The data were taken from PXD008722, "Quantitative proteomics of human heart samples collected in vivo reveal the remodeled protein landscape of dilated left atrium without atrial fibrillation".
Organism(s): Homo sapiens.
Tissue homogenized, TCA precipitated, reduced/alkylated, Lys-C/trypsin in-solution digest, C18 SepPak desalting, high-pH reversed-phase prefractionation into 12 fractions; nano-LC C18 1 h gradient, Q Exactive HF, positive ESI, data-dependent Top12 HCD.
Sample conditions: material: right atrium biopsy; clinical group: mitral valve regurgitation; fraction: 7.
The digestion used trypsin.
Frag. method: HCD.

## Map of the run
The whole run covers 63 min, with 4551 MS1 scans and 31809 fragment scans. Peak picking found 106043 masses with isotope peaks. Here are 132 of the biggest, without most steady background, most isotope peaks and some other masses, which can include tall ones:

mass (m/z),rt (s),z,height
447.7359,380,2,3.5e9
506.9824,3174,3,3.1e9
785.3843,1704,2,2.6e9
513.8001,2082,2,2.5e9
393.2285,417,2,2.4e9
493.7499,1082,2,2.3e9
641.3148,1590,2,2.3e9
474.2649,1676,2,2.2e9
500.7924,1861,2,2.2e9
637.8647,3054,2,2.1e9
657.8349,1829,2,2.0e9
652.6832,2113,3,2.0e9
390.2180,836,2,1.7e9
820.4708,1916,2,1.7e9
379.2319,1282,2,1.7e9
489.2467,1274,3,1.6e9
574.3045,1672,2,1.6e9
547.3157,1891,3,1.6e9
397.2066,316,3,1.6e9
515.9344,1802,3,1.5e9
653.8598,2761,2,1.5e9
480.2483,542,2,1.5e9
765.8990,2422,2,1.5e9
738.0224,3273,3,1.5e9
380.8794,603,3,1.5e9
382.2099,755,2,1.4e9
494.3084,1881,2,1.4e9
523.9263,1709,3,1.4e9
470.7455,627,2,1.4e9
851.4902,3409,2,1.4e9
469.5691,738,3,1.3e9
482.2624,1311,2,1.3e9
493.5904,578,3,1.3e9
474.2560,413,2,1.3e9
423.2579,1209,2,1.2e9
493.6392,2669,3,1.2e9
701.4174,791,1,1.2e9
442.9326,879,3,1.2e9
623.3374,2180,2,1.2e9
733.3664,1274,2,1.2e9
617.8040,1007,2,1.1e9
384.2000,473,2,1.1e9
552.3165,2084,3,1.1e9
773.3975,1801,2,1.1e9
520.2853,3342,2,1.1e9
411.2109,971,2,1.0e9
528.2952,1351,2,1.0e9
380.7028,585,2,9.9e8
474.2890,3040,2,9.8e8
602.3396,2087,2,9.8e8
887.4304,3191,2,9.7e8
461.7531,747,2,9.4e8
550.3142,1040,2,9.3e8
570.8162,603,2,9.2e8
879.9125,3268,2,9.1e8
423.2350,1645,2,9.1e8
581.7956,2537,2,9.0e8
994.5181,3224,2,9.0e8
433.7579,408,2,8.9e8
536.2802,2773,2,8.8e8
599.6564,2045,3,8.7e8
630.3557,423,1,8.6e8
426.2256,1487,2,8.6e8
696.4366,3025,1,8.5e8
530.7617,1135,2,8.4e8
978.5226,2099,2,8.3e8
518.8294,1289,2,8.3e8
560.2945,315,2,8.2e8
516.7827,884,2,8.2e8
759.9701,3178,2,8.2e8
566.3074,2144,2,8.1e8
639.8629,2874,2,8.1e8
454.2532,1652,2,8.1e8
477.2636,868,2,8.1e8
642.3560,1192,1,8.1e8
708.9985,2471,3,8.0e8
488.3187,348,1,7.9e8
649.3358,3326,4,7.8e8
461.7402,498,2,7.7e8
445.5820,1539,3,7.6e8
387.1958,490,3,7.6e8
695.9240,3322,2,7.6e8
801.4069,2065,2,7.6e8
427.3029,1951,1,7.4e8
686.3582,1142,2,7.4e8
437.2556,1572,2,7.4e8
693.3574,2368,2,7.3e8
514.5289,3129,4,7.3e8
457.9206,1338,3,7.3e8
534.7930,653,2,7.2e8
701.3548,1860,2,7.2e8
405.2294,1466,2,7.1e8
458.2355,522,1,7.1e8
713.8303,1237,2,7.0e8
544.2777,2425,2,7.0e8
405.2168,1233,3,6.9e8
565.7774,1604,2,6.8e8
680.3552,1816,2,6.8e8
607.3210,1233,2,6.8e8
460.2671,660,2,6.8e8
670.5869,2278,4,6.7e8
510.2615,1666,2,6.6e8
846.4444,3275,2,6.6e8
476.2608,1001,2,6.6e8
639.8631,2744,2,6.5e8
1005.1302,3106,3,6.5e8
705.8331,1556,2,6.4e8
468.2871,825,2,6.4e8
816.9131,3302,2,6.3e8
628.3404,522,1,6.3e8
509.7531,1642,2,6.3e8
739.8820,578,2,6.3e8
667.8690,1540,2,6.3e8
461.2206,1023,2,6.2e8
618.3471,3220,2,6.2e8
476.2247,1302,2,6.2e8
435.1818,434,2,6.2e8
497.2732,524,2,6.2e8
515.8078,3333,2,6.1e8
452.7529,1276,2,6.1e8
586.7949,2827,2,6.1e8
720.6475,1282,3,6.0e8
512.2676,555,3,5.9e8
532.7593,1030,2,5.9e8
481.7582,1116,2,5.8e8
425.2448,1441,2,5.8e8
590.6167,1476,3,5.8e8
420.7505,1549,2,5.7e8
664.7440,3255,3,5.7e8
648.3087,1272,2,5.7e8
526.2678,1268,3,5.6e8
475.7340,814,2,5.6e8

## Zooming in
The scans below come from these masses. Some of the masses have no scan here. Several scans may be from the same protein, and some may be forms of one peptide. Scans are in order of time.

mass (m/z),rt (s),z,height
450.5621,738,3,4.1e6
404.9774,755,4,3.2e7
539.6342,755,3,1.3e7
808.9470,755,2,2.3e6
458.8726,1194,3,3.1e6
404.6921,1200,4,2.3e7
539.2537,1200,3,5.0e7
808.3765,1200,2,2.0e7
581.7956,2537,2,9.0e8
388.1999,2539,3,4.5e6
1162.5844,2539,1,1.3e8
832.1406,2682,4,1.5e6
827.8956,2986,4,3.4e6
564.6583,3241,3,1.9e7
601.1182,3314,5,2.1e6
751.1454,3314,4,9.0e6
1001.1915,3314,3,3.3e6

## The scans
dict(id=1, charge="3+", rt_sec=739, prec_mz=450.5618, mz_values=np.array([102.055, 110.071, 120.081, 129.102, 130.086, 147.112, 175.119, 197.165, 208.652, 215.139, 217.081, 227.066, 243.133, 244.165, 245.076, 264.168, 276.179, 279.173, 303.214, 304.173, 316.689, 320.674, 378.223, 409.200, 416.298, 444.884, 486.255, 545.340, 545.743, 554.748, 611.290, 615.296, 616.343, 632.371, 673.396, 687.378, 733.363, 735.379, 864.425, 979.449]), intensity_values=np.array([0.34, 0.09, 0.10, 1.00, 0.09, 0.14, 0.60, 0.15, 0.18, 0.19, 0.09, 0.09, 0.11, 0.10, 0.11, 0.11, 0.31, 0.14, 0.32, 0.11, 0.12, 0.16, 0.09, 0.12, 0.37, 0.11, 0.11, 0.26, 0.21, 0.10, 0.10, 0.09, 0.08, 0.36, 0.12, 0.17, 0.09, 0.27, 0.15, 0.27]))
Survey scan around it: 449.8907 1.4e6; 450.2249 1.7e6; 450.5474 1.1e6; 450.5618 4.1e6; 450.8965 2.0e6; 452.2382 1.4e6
Peptide candidates:
1) KLEDECSELKR, probability 99%
Source protein: Myosin-7 (MYH7, P12883)
Marked peaks: 102.06 is imm. E; 175.12 is y1; 208.65 is y3^2; 215.14 is internal LE-28; 217.08 is internal SE; 227.07 is internal ED-18; 243.13 is internal LE; 245.08 is internal ED; 264.17 is y4-18^2; 303.21 is y2; 316.69 is y5^2; 416.30 is y3; 444.88 is precursor-17^3; 486.26 is b4; 545.34 is y4; 545.74 is y9-18^2; 554.75 is y9^2; 611.29 is y10^2; 615.30 is b5; 632.37 is y5; 735.38 is y6; 864.43 is y7; 979.45 is y8

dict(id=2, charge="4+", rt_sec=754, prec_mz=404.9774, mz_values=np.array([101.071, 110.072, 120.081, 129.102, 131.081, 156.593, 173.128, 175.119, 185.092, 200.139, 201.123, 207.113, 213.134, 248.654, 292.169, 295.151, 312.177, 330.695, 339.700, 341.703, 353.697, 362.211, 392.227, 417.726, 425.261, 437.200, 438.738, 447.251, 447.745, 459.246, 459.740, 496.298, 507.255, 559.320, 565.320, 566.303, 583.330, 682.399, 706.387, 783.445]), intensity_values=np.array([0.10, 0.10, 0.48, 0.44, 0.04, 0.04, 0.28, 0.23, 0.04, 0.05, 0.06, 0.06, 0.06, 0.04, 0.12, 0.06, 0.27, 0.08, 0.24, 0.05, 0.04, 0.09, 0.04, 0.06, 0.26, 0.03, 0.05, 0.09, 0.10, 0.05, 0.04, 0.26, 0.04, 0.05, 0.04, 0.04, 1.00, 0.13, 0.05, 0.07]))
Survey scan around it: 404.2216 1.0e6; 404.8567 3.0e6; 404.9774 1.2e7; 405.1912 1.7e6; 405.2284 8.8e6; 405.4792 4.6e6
Peptide candidates:
1) AKKGSSFQTVSALHR, probability 98%
Source protein: Myosin-7 (MYH7, P12883)
Marked peaks: 101.07 is imm. Q; 110.07 is imm. H; 120.08 is imm. F; 156.59 is y2^2; 173.13 is internal TV-28; 175.12 is y1; 200.14 is b2; 201.12 is internal TV; 213.13 is y3^2; 248.65 is y4^2; 292.17 is y5^2; 295.15 is y2-17; 312.18 is y2; 341.70 is y6^2; 353.70 is b7^2; 392.23 is y7^2; 417.73 is b8^2; 425.26 is y3; 447.25 is y8-18^2; 447.75 is y8-17^2; 459.25 is b9-18^2; 459.74 is b9-17^2; 496.30 is y4; 559.32 is b6; 565.32 is y5-18; 566.30 is y5-17; 583.33 is y5; 682.40 is y6; 706.39 is b7; 783.45 is y7

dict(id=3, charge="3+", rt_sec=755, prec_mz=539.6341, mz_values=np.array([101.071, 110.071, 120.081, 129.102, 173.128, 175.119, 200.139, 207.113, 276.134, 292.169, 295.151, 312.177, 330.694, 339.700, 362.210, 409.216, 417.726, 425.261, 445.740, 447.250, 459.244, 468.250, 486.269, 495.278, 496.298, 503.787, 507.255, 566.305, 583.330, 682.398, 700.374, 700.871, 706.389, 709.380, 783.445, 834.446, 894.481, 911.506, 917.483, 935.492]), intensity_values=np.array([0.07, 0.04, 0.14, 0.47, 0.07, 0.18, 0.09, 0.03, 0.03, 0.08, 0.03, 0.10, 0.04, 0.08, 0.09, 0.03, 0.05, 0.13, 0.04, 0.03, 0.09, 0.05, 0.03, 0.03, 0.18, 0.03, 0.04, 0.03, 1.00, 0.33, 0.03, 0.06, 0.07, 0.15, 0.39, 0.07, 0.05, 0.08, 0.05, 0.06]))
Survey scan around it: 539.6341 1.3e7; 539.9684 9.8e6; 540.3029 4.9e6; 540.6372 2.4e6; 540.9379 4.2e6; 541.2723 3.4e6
The same neutral mass as scan 2, in a different charge state and at about the same time. The peaks in common include that scan's y1, y2, y3, y4, y5, y5^2, y6 and y7.
Peptide candidates:
1) AKKGSSFQTVSALHR, probability 98%
Source protein: Myosin-7 (MYH7, P12883)
Marked peaks: 101.07 is imm. Q; 110.07 is imm. H; 120.08 is imm. F; 175.12 is y1; 200.14 is b2; 276.13 is internal FQ; 292.17 is y5^2; 295.15 is y2-17; 312.18 is y2; 409.22 is b8-17^2; 417.73 is b8^2; 425.26 is y3; 447.25 is y8-18^2; 459.24 is b9-18^2; 468.25 is b9^2; 496.30 is y4; 566.31 is y5-17; 583.33 is y5; 682.40 is y6; 700.37 is y13-18^2; 700.87 is y13-17^2; 706.39 is b7; 709.38 is y13^2; 783.45 is y7; 834.45 is b8; 894.48 is y8-17; 911.51 is y8; 917.48 is b9-18; 935.49 is b9

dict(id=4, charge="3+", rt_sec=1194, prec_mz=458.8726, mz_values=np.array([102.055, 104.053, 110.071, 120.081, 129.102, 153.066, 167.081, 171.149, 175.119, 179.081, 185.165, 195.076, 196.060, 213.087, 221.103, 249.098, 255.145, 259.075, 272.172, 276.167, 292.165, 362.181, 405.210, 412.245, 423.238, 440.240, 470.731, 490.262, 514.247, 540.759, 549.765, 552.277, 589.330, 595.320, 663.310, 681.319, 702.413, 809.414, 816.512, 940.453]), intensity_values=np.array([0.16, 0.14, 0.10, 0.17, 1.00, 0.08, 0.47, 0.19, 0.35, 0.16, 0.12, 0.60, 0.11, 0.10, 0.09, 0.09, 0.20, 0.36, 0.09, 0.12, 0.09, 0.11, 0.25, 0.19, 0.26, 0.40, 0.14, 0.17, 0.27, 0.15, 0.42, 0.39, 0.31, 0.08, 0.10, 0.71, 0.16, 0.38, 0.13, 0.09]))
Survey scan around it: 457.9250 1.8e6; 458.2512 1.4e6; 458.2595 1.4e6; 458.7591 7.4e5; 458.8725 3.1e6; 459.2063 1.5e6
Peptide candidates:
1) EM[+15.9949]ASMKEEFTR, probability 99%
Source protein: Myosin-7 (MYH7, P12883)
Marked peaks: 102.06 is a1; 104.05 is imm. M; 120.08 is imm. F; 175.12 is y1; 213.09 is b2-64; 259.08 is b2-18; 276.17 is y2; 405.21 is y6^2; 423.24 is y3; 470.73 is y7^2; 514.25 is y8^2; 540.76 is y9-18^2; 549.77 is y9^2; 552.28 is y4; 663.31 is y5-18; 681.32 is y5; 809.41 is y6; 940.45 is y7

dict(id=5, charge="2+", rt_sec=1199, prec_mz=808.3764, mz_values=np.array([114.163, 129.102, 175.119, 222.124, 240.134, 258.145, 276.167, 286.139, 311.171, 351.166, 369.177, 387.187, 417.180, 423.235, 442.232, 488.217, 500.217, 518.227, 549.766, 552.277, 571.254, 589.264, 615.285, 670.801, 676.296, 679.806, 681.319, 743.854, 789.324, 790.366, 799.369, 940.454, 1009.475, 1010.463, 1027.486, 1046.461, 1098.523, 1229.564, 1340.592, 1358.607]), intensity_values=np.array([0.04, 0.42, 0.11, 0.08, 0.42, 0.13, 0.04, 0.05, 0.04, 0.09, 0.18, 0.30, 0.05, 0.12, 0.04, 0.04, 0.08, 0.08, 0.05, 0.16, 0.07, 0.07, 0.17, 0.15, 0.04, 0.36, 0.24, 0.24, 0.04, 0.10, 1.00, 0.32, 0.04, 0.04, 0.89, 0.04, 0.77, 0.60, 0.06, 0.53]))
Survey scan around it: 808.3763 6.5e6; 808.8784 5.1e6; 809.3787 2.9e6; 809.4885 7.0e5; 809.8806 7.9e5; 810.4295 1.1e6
Against scan 4, the neutral mass is about 241.14 Da heavier. The peaks in common include scan 4's y1, y2, y3, y4, y5, y7 and y9^2.
Peptide candidates:
1) EKEMASMKEEFTR, probability 99%
Source protein: Myosin-7 (MYH7, P12883)
Marked peaks: 175.12 is y1; 240.13 is b2-18; 258.15 is b2; 276.17 is y2; 369.18 is b3-18; 387.19 is b3; 423.24 is y3; 500.22 is b4-18; 518.23 is b4; 549.77 is y9^2; 552.28 is y4; 571.25 is b5-18; 589.26 is b5; 615.29 is y10^2; 670.80 is b11^2; 676.30 is b6; 679.81 is y11^2; 681.32 is y5; 743.85 is y12^2; 789.32 is b7-18; 799.37 is precursor-18^2; 940.45 is y7; 1009.48 is y8-18; 1010.46 is y8-17; 1027.49 is y8; 1046.46 is b9-18; 1098.52 is y9; 1229.56 is y10; 1340.59 is b11; 1358.61 is y11

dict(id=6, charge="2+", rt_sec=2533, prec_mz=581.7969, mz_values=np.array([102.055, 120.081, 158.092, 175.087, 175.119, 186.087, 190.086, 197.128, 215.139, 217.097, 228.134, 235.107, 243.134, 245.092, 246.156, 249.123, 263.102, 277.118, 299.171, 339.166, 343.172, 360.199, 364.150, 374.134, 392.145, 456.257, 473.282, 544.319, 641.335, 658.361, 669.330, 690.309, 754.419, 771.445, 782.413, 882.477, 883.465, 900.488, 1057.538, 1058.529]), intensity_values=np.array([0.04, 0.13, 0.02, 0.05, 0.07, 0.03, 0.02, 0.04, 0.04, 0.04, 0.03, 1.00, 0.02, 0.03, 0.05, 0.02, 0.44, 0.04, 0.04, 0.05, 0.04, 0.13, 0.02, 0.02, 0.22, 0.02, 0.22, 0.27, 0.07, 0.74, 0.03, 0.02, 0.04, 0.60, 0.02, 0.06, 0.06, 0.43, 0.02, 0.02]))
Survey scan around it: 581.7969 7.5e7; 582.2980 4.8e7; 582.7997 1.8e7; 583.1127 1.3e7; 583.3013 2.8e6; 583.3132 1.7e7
Peptide candidates:
1) DFELNALNAR, probability 99%
Source protein: Myosin-7 (MYH7, P12883)
Marked peaks: 102.06 is imm. E; 120.08 is imm. F; 158.09 is y1-17; 175.12 is y1; 186.09 is internal NA; 215.14 is internal EL-28; 228.13 is internal LN; 235.11 is a2; 243.13 is internal EL; 245.09 is b2-18; 246.16 is y2; 249.12 is internal FE-28; 263.10 is b2; 277.12 is internal FE; 299.17 is internal LNA; 343.17 is y3-17; 360.20 is y3; 364.15 is a3; 374.13 is b3-18; 392.15 is b3; 456.26 is y4-17; 473.28 is y4; 544.32 is y5; 641.34 is y6-17; 658.36 is y6; 690.31 is b6; 754.42 is y7-17; 771.45 is y7; 882.48 is y8-18; 883.47 is y8-17; 900.49 is y8

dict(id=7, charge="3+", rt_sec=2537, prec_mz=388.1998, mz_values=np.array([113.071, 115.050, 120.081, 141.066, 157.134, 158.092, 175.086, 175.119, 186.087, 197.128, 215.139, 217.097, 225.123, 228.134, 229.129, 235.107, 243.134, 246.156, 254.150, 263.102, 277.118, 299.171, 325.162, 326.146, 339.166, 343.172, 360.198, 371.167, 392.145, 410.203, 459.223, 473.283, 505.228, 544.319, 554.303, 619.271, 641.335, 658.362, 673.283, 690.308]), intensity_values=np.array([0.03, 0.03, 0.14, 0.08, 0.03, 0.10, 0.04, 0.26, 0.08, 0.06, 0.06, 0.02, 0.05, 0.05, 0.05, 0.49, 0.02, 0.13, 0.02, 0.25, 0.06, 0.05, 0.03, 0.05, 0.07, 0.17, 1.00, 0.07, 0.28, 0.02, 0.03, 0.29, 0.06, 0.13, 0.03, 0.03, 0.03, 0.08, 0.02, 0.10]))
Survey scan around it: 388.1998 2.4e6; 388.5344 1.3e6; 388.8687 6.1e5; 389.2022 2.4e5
The same neutral mass as scan 6, at another charge and at about the same time. The peaks in common include scan 6's b3, b6, y1, y2, y3, y4, y5 and y6.
Peptide candidates:
1) DFELNALNAR, probability 99%
Source protein: Myosin-7 (MYH7, P12883)
Marked peaks: 120.08 is imm. F; 158.09 is y1-17; 175.12 is y1; 186.09 is internal NA; 215.14 is internal EL-28; 225.12 is internal EL-18; 228.13 is internal LN; 229.13 is y2-17; 235.11 is a2; 243.13 is internal EL; 246.16 is y2; 263.10 is b2; 277.12 is internal FE; 299.17 is internal LNA; 343.17 is y3-17; 360.20 is y3; 392.15 is b3; 473.28 is y4; 505.23 is b4; 544.32 is y5; 619.27 is b5; 641.34 is y6-17; 658.36 is y6; 673.28 is b6-17; 690.31 is b6

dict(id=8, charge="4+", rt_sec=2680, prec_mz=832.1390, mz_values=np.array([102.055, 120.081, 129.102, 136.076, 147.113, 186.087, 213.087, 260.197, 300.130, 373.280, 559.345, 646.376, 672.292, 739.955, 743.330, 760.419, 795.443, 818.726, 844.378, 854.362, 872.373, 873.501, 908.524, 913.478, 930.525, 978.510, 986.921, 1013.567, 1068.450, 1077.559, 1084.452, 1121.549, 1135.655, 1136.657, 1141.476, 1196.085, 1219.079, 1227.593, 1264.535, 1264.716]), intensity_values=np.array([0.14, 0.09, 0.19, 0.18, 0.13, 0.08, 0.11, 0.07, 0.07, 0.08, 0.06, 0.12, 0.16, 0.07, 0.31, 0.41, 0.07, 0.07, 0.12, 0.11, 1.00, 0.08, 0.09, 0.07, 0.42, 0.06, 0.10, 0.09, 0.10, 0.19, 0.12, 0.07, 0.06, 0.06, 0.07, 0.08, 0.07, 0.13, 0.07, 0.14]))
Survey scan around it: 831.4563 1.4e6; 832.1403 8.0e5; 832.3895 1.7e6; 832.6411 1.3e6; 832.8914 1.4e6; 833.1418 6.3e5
Peptide candidates:
1) Q[+0.9840]REEQAEPDGTEEADKSAYLM[+15.9949]GLNSADLLK, probability 90%
2) QREEQ[+0.9840]AEPDGTEEADKSAYLM[+15.9949]GLNSADLLK, probability 10%
The peaks do not settle the modification site.
Source protein: Myosin-7 (MYH7, P12883)
Marked peaks, taking the likeliest candidate: 102.06 is a1; 129.10 is y1-18; 136.08 is imm. Y; 147.11 is y1; 213.09 is internal PD; 260.20 is y2; 373.28 is y3; 559.35 is y5; 646.38 is y6; 672.29 is b5; 743.33 is b6; 760.42 is y7; 818.73 is y23^3; 844.38 is a7; 854.36 is b7-18; 872.37 is b7; 873.50 is y8; 913.48 is y17^2; 930.53 is y9; 986.92 is b18^2; 1013.57 is y10-64; 1068.45 is b19^2; 1077.56 is y10; 1084.45 is b9; 1121.55 is y21^2; 1141.48 is b10; 1219.08 is y23-17^2; 1227.59 is y23^2

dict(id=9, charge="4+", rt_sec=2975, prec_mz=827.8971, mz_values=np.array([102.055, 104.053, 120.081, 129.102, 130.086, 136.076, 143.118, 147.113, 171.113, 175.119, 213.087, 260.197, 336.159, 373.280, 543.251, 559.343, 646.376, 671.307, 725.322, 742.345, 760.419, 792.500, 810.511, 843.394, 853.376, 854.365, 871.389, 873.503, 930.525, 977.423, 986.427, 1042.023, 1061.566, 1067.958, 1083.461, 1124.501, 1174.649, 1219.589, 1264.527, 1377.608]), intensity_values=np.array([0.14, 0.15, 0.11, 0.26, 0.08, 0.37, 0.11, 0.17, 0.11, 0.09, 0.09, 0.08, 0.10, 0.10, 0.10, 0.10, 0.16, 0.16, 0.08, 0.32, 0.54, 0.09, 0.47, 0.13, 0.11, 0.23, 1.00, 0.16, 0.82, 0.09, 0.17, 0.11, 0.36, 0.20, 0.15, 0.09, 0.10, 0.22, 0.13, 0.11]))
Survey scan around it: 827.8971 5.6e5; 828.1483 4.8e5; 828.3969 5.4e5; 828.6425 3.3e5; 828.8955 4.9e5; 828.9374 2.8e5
Compared with scan 8, the neutral mass is about 16.97 Da lighter. The peaks in common include that scan's y1, y2, y3, y5, y6, y7, y8 and y9.
Peptide candidates:
1) QREEQAEPDGTEEADKSAYLMGLNSADLLK, probability 99%
Source protein: Myosin-7 (MYH7, P12883)
Marked peaks: 102.06 is imm. E; 104.05 is imm. M; 129.10 is y1-18; 130.09 is y1-17; 136.08 is imm. Y; 143.12 is internal GL-28; 147.11 is y1; 171.11 is internal GL; 213.09 is internal PD; 260.20 is y2; 336.16 is b5^2; 373.28 is y3; 543.25 is b4; 559.34 is y5; 646.38 is y6; 671.31 is b5; 725.32 is b6-17; 742.35 is b6; 760.42 is y7; 843.39 is a7; 853.38 is b7-18; 854.37 is b7-17; 871.39 is b7; 873.50 is y8; 930.53 is y9; 977.42 is b18-18^2; 986.43 is b18^2; 1061.57 is y10; 1067.96 is b19^2; 1083.46 is b9; 1124.50 is b20^2; 1174.65 is y11; 1219.59 is y23^2

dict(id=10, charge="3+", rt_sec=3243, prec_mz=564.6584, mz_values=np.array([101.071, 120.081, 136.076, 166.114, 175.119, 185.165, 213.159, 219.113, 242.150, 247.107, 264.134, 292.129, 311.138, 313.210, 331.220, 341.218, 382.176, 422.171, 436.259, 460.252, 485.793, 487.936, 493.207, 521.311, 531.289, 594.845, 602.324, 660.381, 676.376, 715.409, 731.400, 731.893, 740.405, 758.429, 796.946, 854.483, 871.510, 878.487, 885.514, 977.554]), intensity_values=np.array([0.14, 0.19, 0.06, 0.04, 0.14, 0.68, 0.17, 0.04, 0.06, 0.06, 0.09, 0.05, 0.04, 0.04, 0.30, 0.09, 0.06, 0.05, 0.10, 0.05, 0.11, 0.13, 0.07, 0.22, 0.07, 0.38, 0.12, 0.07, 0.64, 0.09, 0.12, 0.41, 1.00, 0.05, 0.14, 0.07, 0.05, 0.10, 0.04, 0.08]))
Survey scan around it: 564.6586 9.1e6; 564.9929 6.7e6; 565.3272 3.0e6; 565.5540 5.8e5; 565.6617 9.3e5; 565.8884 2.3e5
Peptide candidates: no reliable match

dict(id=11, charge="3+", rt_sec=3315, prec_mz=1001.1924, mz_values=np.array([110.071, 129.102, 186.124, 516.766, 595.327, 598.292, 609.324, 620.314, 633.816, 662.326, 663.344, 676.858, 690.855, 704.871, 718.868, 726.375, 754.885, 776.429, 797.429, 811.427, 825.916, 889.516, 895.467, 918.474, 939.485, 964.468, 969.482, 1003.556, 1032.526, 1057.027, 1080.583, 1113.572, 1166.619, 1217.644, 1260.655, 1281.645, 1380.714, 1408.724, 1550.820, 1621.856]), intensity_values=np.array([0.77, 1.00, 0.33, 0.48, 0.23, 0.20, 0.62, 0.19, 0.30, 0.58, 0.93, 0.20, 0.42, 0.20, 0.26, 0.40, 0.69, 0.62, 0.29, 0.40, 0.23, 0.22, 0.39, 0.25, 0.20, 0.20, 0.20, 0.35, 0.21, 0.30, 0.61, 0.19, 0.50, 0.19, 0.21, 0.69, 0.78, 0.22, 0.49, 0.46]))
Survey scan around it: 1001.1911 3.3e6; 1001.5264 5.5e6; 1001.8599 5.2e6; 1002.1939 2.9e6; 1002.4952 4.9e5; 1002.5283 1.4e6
Peptide candidates:
1) GKPEAHFSLIHYAGIVDYNIIGW[+31.9898]LQK, probability 85%
Source protein: Myosin-7 (MYH7, P12883)
Marked peaks: 110.07 is imm. H; 129.10 is y1-18; 186.12 is b2; 609.32 is b11^2; 620.31 is b6; 663.34 is y5; 690.86 is b12^2; 726.38 is b13^2; 754.89 is b14^2; 776.43 is y6; 811.43 is b15^2; 889.52 is y7; 918.47 is b17^2; 939.49 is y24^3; 1003.56 is y8; 1057.03 is b19^2; 1080.58 is b10; 1113.57 is b20^2; 1166.62 is y9; 1217.64 is b11; 1281.65 is y10; 1380.71 is b12; 1408.72 is y24^2; 1550.82 is y13; 1621.86 is b15

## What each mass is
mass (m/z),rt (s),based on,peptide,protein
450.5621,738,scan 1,KLEDECSELKR,MYH7
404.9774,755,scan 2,AKKGSSFQTVSALHR,MYH7
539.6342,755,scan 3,AKKGSSFQTVSALHR,MYH7
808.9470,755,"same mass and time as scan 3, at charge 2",AKKGSSFQTVSALHR,MYH7
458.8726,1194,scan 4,EM[+15.9949]ASMKEEFTR,MYH7
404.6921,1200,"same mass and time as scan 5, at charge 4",EKEMASMKEEFTR,MYH7
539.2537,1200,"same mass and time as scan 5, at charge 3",EKEMASMKEEFTR,MYH7
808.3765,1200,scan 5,EKEMASMKEEFTR,MYH7
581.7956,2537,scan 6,DFELNALNAR,MYH7
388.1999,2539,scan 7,DFELNALNAR,MYH7
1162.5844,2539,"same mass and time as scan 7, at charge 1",DFELNALNAR,MYH7
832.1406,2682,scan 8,Q[+0.9840]REEQAEPDGTEEADKSAYLM[+15.9949]GLNSADLLK (site uncertain),MYH7
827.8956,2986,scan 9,QREEQAEPDGTEEADKSAYLMGLNSADLLK,MYH7
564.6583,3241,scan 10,unassigned,-
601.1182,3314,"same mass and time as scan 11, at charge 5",GKPEAHFSLIHYAGIVDYNIIGW[+31.9898]LQK,MYH7
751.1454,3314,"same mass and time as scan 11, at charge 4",GKPEAHFSLIHYAGIVDYNIIGW[+31.9898]LQK,MYH7
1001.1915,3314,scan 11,GKPEAHFSLIHYAGIVDYNIIGW[+31.9898]LQK,MYH7

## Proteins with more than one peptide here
- Scans 1, 2, 3, 4, 5, 6, 7, 8, 9 and 11: 7 peptides of Myosin-7 (MYH7, P12883). These scans cover residues 368-397, 571-596, 638-652, 846-858, 942-952 and 1084-1093 of its 1935 residues.